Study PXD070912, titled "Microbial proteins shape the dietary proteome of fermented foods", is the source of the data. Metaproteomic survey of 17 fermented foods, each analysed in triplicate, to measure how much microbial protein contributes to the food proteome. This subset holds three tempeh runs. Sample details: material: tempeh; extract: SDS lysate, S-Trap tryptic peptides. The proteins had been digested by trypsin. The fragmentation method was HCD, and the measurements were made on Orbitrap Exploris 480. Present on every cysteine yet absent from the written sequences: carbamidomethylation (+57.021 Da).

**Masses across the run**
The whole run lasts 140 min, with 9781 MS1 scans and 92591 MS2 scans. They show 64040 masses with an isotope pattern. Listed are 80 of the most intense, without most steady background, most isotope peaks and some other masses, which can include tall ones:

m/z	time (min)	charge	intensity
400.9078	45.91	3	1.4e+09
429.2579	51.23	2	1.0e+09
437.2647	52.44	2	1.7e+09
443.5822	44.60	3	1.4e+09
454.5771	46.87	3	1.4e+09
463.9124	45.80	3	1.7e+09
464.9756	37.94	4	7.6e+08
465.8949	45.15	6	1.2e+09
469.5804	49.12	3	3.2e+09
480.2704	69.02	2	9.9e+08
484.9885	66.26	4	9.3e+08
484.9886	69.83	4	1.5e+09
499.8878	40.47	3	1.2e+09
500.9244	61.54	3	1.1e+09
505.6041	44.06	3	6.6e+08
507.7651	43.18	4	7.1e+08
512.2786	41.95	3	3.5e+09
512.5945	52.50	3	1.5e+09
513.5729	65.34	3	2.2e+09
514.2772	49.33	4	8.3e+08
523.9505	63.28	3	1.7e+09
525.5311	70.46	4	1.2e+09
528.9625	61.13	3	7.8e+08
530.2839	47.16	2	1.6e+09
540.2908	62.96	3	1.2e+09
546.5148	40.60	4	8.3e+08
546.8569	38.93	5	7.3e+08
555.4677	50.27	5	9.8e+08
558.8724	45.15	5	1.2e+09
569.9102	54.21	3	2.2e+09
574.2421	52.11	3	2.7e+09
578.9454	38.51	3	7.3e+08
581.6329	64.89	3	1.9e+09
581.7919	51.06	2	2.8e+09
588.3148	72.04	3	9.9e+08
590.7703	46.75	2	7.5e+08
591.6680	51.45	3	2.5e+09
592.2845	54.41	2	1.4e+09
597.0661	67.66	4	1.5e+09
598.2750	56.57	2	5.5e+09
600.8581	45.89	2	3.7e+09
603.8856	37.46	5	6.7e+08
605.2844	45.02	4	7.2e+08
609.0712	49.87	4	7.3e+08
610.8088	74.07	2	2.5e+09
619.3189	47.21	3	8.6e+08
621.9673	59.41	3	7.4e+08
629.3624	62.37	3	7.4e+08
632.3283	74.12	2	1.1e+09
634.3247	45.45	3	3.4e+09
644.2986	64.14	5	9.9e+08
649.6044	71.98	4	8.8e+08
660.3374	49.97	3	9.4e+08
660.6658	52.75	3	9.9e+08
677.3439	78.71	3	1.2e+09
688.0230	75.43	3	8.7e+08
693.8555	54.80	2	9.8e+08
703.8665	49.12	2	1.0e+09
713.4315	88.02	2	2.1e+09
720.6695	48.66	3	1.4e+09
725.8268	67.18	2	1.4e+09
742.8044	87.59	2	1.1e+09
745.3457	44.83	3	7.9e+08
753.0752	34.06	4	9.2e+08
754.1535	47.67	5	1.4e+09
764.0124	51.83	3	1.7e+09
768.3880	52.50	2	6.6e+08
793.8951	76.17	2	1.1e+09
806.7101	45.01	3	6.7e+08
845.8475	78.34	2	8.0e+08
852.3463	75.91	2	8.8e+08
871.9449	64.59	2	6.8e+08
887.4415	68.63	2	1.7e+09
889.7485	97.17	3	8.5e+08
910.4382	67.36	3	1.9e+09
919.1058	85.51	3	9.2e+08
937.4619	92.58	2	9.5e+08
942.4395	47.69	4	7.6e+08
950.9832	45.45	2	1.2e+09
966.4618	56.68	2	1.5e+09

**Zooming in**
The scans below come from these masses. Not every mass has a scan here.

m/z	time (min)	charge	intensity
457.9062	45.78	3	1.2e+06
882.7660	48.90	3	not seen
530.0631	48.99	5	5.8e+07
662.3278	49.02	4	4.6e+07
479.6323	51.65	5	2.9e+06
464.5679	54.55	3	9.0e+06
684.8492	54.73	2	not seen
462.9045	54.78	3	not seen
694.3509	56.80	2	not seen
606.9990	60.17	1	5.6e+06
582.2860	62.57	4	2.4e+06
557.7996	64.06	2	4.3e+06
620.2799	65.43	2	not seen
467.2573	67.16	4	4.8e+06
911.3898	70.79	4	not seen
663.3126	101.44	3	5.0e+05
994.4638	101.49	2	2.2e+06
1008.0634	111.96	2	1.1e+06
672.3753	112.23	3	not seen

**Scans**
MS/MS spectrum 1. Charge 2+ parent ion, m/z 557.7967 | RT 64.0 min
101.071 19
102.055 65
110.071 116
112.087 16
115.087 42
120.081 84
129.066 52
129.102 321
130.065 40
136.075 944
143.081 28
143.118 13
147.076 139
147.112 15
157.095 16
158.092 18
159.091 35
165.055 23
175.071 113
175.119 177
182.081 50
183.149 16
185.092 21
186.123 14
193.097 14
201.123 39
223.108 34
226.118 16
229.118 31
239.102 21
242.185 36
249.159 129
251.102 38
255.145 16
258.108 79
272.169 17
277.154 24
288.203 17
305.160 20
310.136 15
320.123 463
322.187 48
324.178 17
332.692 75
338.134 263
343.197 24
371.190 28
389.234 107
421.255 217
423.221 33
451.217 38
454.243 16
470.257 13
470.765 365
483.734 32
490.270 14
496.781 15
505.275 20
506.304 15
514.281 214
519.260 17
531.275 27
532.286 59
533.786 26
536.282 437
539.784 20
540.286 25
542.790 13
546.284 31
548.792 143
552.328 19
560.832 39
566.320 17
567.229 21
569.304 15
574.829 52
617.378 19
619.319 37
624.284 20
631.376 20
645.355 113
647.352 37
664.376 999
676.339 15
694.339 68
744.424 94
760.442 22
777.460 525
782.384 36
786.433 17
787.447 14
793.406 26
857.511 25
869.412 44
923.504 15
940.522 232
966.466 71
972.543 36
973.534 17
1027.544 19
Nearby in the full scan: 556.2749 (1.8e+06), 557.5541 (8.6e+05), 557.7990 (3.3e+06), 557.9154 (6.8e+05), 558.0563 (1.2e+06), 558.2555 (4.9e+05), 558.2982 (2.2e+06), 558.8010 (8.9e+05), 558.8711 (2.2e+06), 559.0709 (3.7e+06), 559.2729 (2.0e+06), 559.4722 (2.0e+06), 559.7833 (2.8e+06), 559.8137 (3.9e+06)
Annotated peaks:
175.12: y1
322.19: y2
421.26: y3
536.28: y4
664.38: y5
332.69: y5^2
777.46: y6
389.23: y6^2
940.52: y7
470.77: y7^2
514.28: y8^2
175.07: b2
338.13: b3
451.22: b4
694.34: b6
793.41: b7
158.09: y1-NH3
305.16: y2-NH3
519.26: y4-NH3
647.35: y5-NH3
324.18: y5-NH3^2
923.50: y7-NH3
505.28: y8-H2O^2
320.12: b3-H2O
147.08: a2
310.14: a3
423.22: a4
548.79: prec-H2O^2
223.11: int SY-CO
242.19: int IK
249.16: int YI-CO
251.10: int SY
277.15: int YI
343.20: int KDV
112.09: R-NH3 immonium
120.08: F immonium
136.08: Y immonium
Rank 1: SSYIKDVFR
Confidence: 99%

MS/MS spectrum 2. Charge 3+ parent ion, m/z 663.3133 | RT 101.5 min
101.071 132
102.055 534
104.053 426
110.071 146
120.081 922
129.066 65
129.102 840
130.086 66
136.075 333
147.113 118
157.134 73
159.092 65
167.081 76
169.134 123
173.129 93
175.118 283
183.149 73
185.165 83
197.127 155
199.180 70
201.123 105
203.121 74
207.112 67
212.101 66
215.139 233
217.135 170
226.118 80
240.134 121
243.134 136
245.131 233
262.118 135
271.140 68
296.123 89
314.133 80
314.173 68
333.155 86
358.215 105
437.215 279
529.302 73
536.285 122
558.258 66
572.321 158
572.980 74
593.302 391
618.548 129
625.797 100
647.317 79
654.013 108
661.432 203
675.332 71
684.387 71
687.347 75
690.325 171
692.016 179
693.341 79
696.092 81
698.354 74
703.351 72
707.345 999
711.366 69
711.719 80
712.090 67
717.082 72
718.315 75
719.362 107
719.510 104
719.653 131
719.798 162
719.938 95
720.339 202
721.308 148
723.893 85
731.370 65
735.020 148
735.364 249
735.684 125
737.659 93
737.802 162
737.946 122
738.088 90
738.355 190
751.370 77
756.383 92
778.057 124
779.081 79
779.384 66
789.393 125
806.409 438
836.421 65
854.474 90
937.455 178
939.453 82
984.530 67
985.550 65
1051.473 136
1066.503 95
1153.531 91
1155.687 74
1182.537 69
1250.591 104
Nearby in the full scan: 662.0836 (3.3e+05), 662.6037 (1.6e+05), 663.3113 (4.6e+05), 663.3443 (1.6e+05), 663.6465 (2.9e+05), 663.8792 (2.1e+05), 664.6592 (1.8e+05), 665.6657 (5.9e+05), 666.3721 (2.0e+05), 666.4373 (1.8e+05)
Annotated peaks:
175.12: y1
437.22: y3
536.29: y4
593.30: y5
707.35: y6
806.41: y7
937.46: y8
1066.50: y9
1153.53: y10
1250.59: y11
625.80: y11^2
243.13: b2
314.17: b3
738.36: b6
1051.47: b9
1182.54: b10
690.33: y6-NH3
789.39: y7-NH3
558.26: b5-NH3
720.34: b6-H2O
721.31: b6-NH3
102.06: a1
215.14: a2
262.12: int FN
271.14: int VNG
296.12: int PSE-H2O
314.13: int PSE
333.16: int AFN
104.05: M immonium
120.08: F immonium
136.08: Y immonium
Rank 1: ELAFNYPSEMVNGVFDR
Confidence: 99%

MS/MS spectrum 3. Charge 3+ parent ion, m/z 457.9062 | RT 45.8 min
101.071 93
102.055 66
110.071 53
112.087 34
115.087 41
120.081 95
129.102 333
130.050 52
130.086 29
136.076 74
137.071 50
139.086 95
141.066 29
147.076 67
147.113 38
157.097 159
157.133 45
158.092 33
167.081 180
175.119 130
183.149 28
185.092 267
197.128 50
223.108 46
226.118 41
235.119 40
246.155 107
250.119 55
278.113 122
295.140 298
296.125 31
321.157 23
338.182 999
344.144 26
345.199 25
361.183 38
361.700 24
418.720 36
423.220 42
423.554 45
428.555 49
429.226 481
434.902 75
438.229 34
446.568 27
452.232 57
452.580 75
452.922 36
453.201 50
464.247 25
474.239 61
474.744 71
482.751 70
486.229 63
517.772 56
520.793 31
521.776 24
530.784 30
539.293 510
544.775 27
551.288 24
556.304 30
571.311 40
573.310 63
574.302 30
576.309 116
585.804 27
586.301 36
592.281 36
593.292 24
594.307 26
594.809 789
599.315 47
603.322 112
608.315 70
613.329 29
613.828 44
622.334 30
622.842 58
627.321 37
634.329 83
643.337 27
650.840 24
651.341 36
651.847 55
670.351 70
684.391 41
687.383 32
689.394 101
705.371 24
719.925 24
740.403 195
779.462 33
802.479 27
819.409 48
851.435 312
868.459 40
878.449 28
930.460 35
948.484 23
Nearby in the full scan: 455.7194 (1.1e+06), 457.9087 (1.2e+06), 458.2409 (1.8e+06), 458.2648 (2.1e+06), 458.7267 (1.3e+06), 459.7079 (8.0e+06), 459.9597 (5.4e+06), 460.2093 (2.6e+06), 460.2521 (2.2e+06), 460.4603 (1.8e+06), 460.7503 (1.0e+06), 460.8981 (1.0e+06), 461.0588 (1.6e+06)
Annotated peaks:
175.12: y1
338.18: y2
361.70: y5^2
418.72: y6^2
482.75: y7^2
539.29: y8^2
603.32: y9^2
651.85: y10^2
434.90: y10^3
167.08: b2
295.14: b3
517.77: b9^2
158.09: y1-NH3
321.16: y2-NH3
592.28: y4-NH3
705.37: y5-NH3
819.41: y6-NH3
474.24: y7-NH3^2
530.78: y8-NH3^2
594.81: y9-NH3^2
643.34: y10-NH3^2
278.11: b3-NH3
139.09: a2
452.23: prec-NH3^3
226.12: int PQ
101.07: Q immonium
112.09: R-NH3 immonium
136.08: Y immonium
474.74: y7-NH3^2 iso1
Rank 1: S[-18.0106]PQLQNLRDYR
Confidence: 90%

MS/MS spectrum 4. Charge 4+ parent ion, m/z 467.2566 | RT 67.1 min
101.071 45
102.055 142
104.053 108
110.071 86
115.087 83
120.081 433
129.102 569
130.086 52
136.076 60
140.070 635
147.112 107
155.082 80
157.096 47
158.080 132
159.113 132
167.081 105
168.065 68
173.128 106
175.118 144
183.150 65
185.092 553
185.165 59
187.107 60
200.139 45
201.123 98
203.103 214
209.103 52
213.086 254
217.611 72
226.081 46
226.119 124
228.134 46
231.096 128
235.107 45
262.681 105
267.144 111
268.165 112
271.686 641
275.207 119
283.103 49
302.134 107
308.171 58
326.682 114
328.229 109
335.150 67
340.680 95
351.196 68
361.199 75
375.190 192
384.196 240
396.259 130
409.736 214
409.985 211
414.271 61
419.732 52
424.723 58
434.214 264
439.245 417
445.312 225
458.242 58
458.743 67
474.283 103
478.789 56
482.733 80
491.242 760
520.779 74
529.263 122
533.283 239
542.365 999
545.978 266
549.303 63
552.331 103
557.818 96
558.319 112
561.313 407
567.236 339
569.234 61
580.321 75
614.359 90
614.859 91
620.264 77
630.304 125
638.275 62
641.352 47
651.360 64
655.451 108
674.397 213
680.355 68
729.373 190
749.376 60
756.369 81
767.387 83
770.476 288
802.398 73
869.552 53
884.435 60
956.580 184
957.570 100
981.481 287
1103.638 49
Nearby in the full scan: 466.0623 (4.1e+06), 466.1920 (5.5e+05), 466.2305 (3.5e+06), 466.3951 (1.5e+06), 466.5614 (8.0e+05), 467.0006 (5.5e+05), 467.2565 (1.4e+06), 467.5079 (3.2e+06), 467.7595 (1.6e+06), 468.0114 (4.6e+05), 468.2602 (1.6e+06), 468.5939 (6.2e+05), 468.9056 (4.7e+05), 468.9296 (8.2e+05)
Annotated peaks:
147.11: y1
275.21: y2
445.31: y4
542.37: y5
271.69: y5^2
655.45: y6
328.23: y6^2
770.48: y7
869.55: y8
956.58: y9
478.79: y9^2
1103.64: y10
552.33: y10^2
545.98: y15^3
409.74: y15^4
231.10: b2
129.10: y1-H2O
130.09: y1-NH3
213.09: b2-H2O
102.06: a1
203.10: a2
268.17: int LPG
302.13: int SVD
308.17: int AHV
396.26: int PGLK
434.21: int PQAH
533.28: int PQAHV
680.36: int PQAHVF
101.07: Q immonium
110.07: H immonium
120.08: F immonium
409.99: y15^4 iso1
Rank 1: ETPQAHVFSVDLPGLKK
Confidence: 99%

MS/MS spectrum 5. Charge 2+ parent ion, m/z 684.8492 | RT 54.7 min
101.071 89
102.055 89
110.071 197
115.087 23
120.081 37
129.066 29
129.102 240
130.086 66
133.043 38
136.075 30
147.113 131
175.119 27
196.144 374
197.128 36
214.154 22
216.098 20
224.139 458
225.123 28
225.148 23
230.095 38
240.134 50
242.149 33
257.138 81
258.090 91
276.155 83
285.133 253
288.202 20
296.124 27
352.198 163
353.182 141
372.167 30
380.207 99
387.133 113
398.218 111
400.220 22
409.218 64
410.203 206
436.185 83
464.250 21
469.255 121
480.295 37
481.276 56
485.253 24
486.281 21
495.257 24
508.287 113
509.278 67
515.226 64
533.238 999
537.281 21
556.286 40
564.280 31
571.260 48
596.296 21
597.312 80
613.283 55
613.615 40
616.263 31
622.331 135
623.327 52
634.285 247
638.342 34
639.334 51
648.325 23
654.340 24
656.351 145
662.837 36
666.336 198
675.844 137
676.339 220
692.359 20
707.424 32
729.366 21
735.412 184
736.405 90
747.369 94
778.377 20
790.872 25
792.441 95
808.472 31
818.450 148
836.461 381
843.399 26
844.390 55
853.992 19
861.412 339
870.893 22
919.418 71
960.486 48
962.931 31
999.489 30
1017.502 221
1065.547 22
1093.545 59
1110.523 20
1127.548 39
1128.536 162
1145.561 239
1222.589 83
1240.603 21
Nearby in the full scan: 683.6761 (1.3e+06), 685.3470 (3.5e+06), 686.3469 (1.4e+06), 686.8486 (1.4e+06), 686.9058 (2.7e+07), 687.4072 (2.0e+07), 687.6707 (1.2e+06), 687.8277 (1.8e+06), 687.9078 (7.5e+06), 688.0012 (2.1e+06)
Annotated peaks: no ion series assigned
Rank 1: no reliable match

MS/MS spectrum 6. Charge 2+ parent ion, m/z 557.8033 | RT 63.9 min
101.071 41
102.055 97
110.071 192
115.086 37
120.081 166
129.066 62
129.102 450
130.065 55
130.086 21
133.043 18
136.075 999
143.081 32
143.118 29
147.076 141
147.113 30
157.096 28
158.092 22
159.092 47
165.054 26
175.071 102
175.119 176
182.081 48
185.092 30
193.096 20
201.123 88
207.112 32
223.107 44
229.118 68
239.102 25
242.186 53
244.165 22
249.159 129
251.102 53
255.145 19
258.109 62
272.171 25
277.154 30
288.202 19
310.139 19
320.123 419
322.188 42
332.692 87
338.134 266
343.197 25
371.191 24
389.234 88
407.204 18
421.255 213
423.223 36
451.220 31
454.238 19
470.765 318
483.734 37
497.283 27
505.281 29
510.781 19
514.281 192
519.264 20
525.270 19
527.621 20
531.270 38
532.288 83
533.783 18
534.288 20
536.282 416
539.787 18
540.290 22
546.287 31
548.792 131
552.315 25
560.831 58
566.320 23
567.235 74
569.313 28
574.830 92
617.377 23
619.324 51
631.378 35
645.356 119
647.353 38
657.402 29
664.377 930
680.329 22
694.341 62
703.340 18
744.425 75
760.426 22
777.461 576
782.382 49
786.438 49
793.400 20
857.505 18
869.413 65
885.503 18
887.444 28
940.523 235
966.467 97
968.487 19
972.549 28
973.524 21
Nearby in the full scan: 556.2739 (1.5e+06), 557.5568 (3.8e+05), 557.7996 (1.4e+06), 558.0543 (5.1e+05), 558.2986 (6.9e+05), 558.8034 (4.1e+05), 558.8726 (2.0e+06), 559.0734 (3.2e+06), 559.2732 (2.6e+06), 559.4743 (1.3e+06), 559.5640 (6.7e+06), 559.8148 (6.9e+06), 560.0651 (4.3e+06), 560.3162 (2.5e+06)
The same precursor as scan 1 and at about the same time. The peaks in common include scan 1's y4, y5, y5^2, y6, y6^2, y7, y7^2 and y8^2.
Annotated peaks:
175.12: y1
322.19: y2
421.26: y3
536.28: y4
664.38: y5
332.69: y5^2
777.46: y6
389.23: y6^2
940.52: y7
470.77: y7^2
514.28: y8^2
175.07: b2
338.13: b3
451.22: b4
694.34: b6
158.09: y1-NH3
647.35: y5-NH3
505.28: y8-H2O^2
320.12: b3-H2O
147.08: a2
310.14: a3
423.22: a4
548.79: prec-H2O^2
223.11: int SY-CO
242.19: int IK
249.16: int YI-CO
251.10: int SY
277.15: int YI
343.20: int KDV
120.08: F immonium
136.08: Y immonium
Rank 1: SSYIKDVFR
Confidence: 90%

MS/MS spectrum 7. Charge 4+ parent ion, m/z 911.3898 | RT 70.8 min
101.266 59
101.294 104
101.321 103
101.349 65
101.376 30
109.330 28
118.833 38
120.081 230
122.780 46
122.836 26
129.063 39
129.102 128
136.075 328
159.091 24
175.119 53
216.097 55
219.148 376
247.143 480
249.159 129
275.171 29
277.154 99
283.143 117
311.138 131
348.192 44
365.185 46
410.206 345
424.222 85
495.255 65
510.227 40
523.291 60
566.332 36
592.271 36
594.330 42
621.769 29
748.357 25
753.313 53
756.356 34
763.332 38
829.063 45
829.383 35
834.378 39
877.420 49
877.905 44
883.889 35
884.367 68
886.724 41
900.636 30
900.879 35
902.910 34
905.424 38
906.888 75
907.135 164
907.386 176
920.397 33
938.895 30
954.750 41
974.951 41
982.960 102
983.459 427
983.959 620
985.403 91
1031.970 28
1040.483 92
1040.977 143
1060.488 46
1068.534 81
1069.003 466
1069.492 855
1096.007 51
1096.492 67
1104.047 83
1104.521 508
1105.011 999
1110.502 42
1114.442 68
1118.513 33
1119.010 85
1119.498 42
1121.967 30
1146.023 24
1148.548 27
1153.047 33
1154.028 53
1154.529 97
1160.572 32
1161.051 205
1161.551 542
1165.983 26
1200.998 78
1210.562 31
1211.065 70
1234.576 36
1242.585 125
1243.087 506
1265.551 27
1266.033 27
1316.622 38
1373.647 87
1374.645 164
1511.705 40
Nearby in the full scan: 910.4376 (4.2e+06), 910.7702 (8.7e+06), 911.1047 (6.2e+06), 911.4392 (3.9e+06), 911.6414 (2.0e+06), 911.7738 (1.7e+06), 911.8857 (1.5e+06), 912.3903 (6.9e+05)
Annotated peaks:
175.12: y1
510.23: y4
753.31: y6
985.40: y8
1114.44: y9
621.77: y10^2
938.90: y16^2
954.75: y25^3
216.10: b2
883.89: b15^2
1121.97: b19^2
1201.00: b21^2
886.72: b23^3
920.40: b24^3
311.14: y5-H2O^2
1165.98: y20-NH3^2
906.89: prec-H2O^4
907.14: prec-NH3^4
136.08: Y immonium
159.09: W immonium
907.39: prec-NH3^4 iso1
Rank 1: TNWTYDSAEARREADEMSESAKETMNEGYDR
Confidence: 90%
Probable second peptide in the scan: VFYLAGNPDIEHPETMQQQQQQK, 3+, precursor 910.44. Ions: b2 247.14, y2 275.17, b3 410.21, b4 523.29, b5 594.33, y11 1373.65

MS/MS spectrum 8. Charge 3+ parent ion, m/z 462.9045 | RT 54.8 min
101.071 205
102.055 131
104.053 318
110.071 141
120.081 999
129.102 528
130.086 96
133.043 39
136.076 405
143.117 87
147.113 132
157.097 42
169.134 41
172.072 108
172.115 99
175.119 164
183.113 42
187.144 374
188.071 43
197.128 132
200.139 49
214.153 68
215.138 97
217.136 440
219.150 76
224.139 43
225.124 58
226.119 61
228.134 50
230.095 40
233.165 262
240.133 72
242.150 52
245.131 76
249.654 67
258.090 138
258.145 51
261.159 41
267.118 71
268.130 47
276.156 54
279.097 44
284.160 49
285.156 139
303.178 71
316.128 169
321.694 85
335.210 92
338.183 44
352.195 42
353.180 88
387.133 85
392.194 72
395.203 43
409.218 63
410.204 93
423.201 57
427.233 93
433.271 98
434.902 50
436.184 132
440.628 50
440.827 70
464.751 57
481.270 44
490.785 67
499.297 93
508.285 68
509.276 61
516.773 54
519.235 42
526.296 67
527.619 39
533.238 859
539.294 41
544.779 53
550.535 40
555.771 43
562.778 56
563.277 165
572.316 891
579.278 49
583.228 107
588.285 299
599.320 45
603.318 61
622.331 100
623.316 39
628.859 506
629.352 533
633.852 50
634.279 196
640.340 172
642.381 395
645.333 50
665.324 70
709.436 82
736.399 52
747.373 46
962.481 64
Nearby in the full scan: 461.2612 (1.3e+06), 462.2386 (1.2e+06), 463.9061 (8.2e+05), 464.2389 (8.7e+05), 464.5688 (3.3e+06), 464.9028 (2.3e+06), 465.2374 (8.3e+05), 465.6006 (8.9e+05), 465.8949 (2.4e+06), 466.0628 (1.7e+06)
Annotated peaks:
147.11: y1
276.16: y2
436.18: y3
533.24: y4
267.12: y4^2
634.28: y5
747.37: y6
242.15: b2
427.23: b4
526.30: b5
640.34: b6
129.10: y1-H2O
130.09: y1-NH3
258.15: y2-H2O
224.14: b2-H2O
225.12: b2-NH3
352.20: b3-H2O
353.18: b3-NH3
409.22: b4-H2O
410.20: b4-NH3
508.29: b5-H2O
509.28: b5-NH3
622.33: b6-H2O
623.32: b6-NH3
736.40: b7-NH3
101.07: a1
214.15: a2
285.16: int QGV
387.13: int PCE
102.06: E immonium
133.04: C(cam) immonium
Rank 1: QLQGVNLTPCEK
Confidence: 99%

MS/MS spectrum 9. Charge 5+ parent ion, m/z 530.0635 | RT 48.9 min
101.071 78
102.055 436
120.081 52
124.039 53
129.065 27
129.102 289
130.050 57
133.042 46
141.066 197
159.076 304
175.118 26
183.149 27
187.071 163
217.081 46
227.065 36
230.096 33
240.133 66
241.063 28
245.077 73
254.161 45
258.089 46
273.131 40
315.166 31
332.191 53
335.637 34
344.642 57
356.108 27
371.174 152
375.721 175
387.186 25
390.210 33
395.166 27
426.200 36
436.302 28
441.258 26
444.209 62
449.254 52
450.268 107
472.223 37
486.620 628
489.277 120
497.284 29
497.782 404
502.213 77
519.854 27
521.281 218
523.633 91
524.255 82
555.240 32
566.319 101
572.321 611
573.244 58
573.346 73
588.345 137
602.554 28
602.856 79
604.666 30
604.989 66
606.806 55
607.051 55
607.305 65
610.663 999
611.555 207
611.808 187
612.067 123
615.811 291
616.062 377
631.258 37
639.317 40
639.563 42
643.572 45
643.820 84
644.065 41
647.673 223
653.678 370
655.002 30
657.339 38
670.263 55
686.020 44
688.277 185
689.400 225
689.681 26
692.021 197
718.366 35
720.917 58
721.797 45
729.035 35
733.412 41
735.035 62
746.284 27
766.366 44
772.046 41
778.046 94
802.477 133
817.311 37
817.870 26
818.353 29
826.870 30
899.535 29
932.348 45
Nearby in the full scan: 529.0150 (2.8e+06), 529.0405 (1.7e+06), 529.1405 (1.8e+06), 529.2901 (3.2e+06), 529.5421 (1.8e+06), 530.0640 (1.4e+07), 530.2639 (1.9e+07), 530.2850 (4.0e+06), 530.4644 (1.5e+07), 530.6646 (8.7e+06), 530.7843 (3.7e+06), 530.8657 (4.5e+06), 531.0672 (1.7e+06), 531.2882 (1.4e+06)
Annotated peaks:
175.12: y1
497.28: y4
375.72: y6^2
449.25: y7^2
497.78: y8^2
332.19: y8^3
602.86: y10^2
486.62: y12^3
572.32: y14^3
610.66: y15^3
653.68: y16^3
692.02: y17^3
735.04: y18^3
778.05: y19^3
187.07: b2
315.17: b3
444.21: b4
573.24: b5
688.28: b6
344.64: b6^2
817.31: b7
932.35: b8
721.80: b12^2
826.87: b14^2
254.16: y2-H2O
733.41: y6-NH3
720.92: y12-NH3^2
426.20: b4-H2O
555.24: b5-H2O
670.26: b6-H2O
335.64: b6-H2O^2
817.87: b14-H2O^2
818.35: b14-NH3^2
159.08: a2
217.08: int ED-CO
227.07: int ED-H2O
245.08: int ED
387.19: int EKE
502.21: int KEED
101.07: Q immonium
102.06: E immonium
120.08: F immonium
Rank 1: GEKEEDEDEQPRPIPFPRPQPR
Confidence: 99%

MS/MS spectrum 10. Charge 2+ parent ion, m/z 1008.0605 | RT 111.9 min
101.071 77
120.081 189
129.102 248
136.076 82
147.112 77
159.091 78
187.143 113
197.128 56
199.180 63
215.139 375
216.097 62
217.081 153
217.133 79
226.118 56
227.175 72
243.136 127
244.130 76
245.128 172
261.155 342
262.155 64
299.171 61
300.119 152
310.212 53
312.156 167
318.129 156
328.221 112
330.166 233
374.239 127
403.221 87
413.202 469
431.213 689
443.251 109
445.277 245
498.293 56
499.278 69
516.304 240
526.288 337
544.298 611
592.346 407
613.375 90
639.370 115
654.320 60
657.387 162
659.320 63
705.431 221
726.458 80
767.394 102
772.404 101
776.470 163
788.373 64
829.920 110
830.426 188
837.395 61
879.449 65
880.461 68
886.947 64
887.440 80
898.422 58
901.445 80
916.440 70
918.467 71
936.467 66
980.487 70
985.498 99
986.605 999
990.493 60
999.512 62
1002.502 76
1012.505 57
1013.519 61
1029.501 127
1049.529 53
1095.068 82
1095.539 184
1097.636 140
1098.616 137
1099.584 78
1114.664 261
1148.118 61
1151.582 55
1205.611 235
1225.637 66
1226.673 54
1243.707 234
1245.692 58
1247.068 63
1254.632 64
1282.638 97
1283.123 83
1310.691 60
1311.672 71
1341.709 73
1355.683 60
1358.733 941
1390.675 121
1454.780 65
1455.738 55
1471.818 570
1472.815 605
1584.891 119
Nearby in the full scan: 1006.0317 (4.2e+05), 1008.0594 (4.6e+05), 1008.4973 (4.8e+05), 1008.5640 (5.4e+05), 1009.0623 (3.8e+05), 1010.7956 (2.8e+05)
Annotated peaks:
147.11: y1
261.16: y2
374.24: y3
445.28: y4
592.35: y5
705.43: y6
776.47: y7
986.61: y9
1114.66: y10
1243.71: y11
1358.73: y12
1471.82: y13
1584.89: y14
215.14: b2
330.17: b3
431.21: b4
544.30: b5
657.39: b6
772.40: b7
901.45: b8
1029.50: b9
1310.69: b12
129.10: y1-H2O
244.13: y2-NH3
1097.64: y10-NH3
1226.67: y11-NH3
1341.71: y12-NH3
1454.78: y13-NH3
197.13: b2-H2O
312.16: b3-H2O
413.20: b4-H2O
526.29: b5-H2O
639.37: b6-H2O
187.14: a2
403.22: a4
516.30: a5
199.18: int LI-CO
217.08: int TD
226.12: int QP
227.18: int LI
299.17: int AIN
300.12: int TDT-H2O
310.21: int TLI-H2O
318.13: int TDT
328.22: int TLI
443.25: int DTLI
613.38: int PLAIFA
101.07: Q immonium
120.08: F immonium
1472.82: y13 iso1
Rank 1: ITDTLIDEQPLAIFAINK
Confidence: 99%

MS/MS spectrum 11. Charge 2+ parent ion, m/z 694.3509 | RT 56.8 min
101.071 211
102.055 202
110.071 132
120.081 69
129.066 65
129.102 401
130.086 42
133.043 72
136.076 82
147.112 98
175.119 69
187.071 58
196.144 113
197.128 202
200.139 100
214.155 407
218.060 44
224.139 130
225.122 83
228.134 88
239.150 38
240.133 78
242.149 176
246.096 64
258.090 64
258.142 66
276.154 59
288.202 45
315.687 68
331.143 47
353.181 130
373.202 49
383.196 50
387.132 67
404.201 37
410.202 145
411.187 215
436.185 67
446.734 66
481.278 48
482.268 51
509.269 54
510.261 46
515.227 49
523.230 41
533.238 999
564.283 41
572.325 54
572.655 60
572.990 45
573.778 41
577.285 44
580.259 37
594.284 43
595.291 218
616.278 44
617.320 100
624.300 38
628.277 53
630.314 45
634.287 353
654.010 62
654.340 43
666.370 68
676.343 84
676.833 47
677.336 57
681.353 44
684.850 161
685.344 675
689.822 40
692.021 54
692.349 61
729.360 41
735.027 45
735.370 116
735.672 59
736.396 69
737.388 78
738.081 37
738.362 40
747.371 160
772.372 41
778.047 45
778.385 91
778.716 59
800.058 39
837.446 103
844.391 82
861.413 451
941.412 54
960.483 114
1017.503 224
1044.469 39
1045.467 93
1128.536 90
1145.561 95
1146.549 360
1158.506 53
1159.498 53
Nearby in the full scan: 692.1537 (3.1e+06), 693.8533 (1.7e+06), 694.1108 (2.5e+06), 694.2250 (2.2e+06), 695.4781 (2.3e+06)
Compared with scan 8, this peptide measures about 1.00 Da heavier. Shared peaks include scan 8's b2, y1, y2, y3, y4, y5 and y6.
Annotated peaks:
147.11: y1
276.15: y2
436.19: y3
533.24: y4
634.29: y5
747.37: y6
861.41: y7
960.48: y8
1017.50: y9
1146.55: y10
573.78: y10^2
630.31: y11^2
242.15: b2
129.10: y1-H2O
130.09: y1-NH3
258.14: y2-H2O
515.23: y4-H2O
616.28: y5-H2O
729.36: y6-H2O
844.39: y7-NH3
1128.54: y10-H2O
224.14: b2-H2O
225.12: b2-NH3
353.18: b3-H2O
410.20: b4-H2O
411.19: b4-NH3
509.27: b5-H2O
510.26: b5-NH3
624.30: b6-NH3
736.40: b7-H2O
737.39: b7-NH3
837.45: b8-H2O
101.07: a1
214.16: a2
685.34: prec-H2O^2
187.07: int Q[+0.9840]G
200.14: int NL-CO
228.13: int NL
258.09: int PC
387.13: int PCE
102.06: E immonium
133.04: C(cam) immonium
Rank 1: QLQ[+0.9840]GVNLTPCEK
Confidence: 99%

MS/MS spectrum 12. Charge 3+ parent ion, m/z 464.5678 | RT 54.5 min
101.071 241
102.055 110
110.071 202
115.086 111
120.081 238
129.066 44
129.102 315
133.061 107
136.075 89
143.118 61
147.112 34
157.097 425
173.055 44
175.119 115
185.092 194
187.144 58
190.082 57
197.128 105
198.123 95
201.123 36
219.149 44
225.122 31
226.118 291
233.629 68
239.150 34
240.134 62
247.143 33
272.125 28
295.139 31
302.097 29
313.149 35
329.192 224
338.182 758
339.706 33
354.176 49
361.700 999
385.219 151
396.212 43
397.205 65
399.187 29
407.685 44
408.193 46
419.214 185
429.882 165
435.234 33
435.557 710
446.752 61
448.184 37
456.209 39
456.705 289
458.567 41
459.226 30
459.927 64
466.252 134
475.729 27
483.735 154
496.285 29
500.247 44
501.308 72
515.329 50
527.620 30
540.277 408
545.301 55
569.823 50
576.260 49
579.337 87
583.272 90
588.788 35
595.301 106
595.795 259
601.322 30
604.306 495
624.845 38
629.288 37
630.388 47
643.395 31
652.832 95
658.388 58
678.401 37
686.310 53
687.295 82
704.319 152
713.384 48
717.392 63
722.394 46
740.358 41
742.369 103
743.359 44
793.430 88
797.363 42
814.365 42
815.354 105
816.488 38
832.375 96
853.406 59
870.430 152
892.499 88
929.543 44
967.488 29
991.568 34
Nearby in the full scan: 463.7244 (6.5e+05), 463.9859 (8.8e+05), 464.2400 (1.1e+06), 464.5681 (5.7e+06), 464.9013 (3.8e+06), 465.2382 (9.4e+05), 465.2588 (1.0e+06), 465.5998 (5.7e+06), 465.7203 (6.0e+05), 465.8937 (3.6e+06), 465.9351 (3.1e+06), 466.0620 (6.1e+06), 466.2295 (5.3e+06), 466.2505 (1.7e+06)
Compared with scan 3, the neutral mass is about 19.98 Da heavier. Recurring here: that scan's y1, y2 and y5^2.
Annotated peaks:
175.12: y1
338.18: y2
722.39: y5
361.70: y5^2
419.21: y6^2
483.74: y7^2
540.28: y8^2
604.31: y9^2
652.83: y10^2
435.56: y10^3
185.09: b2
313.15: b3
595.30: y9-H2O^2
595.80: y9-NH3^2
295.14: b3-H2O
157.10: a2
458.57: prec-H2O^3
385.22: int N[+0.9840]LR
500.25: int N[+0.9840]LRD
583.27: int PQLQ[+0.9840]N[+0.9840]
101.07: Q immonium
136.08: Y immonium
Rank 1: SPQLQ[+0.9840]N[+0.9840]LRDYR
Confidence: 99%

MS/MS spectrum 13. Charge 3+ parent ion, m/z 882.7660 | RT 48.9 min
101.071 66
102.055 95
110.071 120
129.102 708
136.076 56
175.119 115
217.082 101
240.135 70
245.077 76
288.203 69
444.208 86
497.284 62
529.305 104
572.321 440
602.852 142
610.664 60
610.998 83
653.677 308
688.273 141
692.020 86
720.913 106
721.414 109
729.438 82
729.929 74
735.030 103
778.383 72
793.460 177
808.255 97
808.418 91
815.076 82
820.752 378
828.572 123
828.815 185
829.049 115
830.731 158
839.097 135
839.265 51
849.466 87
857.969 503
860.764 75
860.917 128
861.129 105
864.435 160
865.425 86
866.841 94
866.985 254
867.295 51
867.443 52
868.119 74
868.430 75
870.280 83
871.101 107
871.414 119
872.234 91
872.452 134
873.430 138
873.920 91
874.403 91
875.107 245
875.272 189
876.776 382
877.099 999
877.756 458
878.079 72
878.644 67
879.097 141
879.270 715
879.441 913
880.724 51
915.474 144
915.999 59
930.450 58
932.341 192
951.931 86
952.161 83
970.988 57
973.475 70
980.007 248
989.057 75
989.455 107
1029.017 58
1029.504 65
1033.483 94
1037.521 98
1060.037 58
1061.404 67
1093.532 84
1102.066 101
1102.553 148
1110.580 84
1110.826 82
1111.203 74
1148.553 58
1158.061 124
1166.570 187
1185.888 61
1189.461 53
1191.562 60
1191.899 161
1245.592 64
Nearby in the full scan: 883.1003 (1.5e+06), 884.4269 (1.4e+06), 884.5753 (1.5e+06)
Same neutral mass as scan 9, in a different charge state and at about the same time. Shared peaks include that scan's b4, b6, b8, y1, y4 and y10^2.
Annotated peaks:
175.12: y1
497.28: y4
602.85: y10^2
729.44: y12^2
793.46: y13^2
857.97: y14^2
915.47: y15^2
980.01: y16^2
1037.52: y17^2
1102.07: y18^2
1166.57: y19^2
820.75: y20^3
444.21: b4
688.27: b6
932.34: b8
1061.40: b9
1189.46: b10
720.91: y12-NH3^2
849.47: y14-NH3^2
1029.02: y17-NH3^2
1093.53: y18-NH3^2
1158.06: y19-NH3^2
876.78: prec-H2O^3
877.10: prec-NH3^3
101.07: Q immonium
102.06: E immonium
721.41: y12-NH3^2 iso1
Rank 1: GEKEEDEDEQPRPIPFPRPQPR
Confidence: 99%

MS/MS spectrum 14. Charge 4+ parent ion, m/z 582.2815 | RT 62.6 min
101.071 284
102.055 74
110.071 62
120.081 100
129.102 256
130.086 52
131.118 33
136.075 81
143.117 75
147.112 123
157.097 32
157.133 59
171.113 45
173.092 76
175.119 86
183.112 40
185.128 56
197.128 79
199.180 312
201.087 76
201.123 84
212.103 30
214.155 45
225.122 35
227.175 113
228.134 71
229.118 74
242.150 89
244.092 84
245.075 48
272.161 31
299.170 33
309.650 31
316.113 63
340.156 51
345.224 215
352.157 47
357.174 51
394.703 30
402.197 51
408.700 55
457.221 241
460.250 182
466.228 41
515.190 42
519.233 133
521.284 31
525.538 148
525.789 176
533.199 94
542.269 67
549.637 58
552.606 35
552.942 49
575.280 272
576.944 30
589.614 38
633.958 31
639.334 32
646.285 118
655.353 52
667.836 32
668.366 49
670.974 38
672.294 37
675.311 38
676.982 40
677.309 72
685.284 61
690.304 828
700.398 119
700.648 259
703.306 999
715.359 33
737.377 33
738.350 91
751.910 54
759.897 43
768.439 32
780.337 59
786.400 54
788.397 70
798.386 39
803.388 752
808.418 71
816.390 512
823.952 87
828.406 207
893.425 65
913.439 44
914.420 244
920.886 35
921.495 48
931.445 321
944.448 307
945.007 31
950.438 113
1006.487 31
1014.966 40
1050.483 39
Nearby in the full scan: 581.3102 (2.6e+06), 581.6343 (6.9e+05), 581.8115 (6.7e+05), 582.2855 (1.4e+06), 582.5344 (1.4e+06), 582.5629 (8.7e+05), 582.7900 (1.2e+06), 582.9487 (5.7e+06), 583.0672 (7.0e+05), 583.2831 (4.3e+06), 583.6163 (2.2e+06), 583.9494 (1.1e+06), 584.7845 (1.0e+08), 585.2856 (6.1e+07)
Annotated peaks:
147.11: y1
639.33: y5
786.40: y6
715.36: y11^2
828.41: y13^2
552.61: y13^3
950.44: y15^2
633.96: y15^3
1014.97: y16^2
676.98: y16^3
1050.48: y17^2
700.65: y17^3
738.35: y18^3
227.18: b2
129.10: y1-H2O
130.09: y1-NH3
199.18: a2
101.07: Q immonium
102.06: E immonium
110.07: H immonium
120.08: F immonium
136.08: Y immonium
552.94: y13^3 iso1
Rank 1: ILAEDEPEKYQSHFSEYIK
Confidence: 90%

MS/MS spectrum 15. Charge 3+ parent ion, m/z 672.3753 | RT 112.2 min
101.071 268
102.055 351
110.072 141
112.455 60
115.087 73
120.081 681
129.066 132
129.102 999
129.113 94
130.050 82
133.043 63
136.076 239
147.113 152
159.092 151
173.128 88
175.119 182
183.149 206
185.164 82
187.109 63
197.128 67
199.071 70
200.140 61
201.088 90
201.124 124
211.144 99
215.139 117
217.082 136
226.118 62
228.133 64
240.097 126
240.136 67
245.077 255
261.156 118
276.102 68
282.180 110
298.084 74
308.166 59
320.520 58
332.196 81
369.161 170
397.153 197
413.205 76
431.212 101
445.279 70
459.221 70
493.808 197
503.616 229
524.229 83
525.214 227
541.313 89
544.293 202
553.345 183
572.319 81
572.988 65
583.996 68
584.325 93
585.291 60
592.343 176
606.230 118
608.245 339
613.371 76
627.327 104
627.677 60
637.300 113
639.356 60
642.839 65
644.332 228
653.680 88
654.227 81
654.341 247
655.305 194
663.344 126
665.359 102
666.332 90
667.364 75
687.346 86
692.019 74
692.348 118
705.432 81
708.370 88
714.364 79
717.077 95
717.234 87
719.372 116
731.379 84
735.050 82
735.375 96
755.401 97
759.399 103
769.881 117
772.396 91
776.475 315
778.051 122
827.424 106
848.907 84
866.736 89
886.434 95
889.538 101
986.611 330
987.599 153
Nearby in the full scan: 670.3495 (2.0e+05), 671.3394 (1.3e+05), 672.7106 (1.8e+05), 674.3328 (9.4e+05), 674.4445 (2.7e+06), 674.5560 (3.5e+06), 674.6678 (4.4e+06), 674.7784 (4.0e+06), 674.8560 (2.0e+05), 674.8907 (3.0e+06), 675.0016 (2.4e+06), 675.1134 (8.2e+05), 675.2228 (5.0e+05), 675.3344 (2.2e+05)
The same neutral mass as scan 10, at another charge and at about the same time. Shared peaks include scan 10's b7, y1, y2, y4, y5, y6, y7 and y9.
Annotated peaks:
147.11: y1
261.16: y2
445.28: y4
592.34: y5
705.43: y6
776.48: y7
889.54: y8
986.61: y9
493.81: y9^2
215.14: b2
431.21: b4
544.29: b5
772.40: b7
129.10: y1-H2O
197.13: b2-H2O
413.21: b4-H2O
282.18: int PLA
332.20: int AIF
613.37: int PLAIFA
101.07: Q immonium
102.06: E immonium
120.08: F immonium
Rank 1: ITDTLIDEQPLAIFAINK
Confidence: 99%

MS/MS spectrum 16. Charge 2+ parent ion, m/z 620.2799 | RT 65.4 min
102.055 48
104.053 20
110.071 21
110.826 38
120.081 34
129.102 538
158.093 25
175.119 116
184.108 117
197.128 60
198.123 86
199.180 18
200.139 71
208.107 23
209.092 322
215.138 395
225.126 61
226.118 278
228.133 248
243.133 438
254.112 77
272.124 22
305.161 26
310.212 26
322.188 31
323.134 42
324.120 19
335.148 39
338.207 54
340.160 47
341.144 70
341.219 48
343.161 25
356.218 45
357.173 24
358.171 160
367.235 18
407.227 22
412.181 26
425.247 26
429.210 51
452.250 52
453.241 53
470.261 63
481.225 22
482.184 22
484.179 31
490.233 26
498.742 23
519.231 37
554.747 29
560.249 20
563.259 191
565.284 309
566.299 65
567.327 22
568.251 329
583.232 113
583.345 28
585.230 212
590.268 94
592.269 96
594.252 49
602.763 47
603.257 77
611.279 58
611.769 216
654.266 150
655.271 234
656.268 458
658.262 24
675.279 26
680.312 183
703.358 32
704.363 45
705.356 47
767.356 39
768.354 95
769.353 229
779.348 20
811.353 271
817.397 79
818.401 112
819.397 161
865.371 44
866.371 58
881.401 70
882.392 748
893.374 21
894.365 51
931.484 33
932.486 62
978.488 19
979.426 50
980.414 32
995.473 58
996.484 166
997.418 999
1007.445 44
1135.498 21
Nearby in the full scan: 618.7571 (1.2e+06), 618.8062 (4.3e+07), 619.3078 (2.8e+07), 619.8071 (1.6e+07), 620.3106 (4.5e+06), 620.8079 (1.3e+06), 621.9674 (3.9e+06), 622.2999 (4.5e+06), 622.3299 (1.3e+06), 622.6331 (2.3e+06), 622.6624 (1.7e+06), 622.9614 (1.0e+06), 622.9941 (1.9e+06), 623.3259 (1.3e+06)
Annotated peaks:
175.12: y1
322.19: y2
565.28: y4
680.31: y5
811.35: y6
882.39: y7
997.42: y8
563.26: y9^2
358.17: b3
429.21: b4
560.25: b5
675.28: b6
158.09: y1-NH3
305.16: y2-NH3
865.37: y7-NH3
554.75: y9-NH3^2
226.12: b2-NH3
340.16: b3-H2O
341.14: b3-NH3
412.18: b4-NH3
611.28: prec-H2O^2
611.77: prec-NH3^2
104.05: M immonium
120.08: F immonium
Rank 1: NKDAMDGWFR
Confidence: 99%

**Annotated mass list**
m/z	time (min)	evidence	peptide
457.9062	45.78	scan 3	S[-18.0106]PQLQNLRDYR
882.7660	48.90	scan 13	GEKEEDEDEQPRPIPFPRPQPR
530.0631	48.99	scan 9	GEKEEDEDEQPRPIPFPRPQPR
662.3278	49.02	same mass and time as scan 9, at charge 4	GEKEEDEDEQPRPIPFPRPQPR
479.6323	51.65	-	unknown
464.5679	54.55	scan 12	SPQLQ[+0.9840]N[+0.9840]LRDYR
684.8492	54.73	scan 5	unknown
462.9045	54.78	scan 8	QLQGVNLTPCEK
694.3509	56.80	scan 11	QLQ[+0.9840]GVNLTPCEK
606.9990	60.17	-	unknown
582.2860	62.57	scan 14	ILAEDEPEKYQSHFSEYIK
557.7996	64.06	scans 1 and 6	SSYIKDVFR
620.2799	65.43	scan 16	NKDAMDGWFR
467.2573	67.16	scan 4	ETPQAHVFSVDLPGLKK
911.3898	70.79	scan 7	TNWTYDSAEARREADEMSESAKETMNEGYDR
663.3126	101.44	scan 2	ELAFNYPSEMVNGVFDR
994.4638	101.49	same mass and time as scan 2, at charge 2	ELAFNYPSEMVNGVFDR
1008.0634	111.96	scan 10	ITDTLIDEQPLAIFAINK
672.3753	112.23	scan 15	ITDTLIDEQPLAIFAINK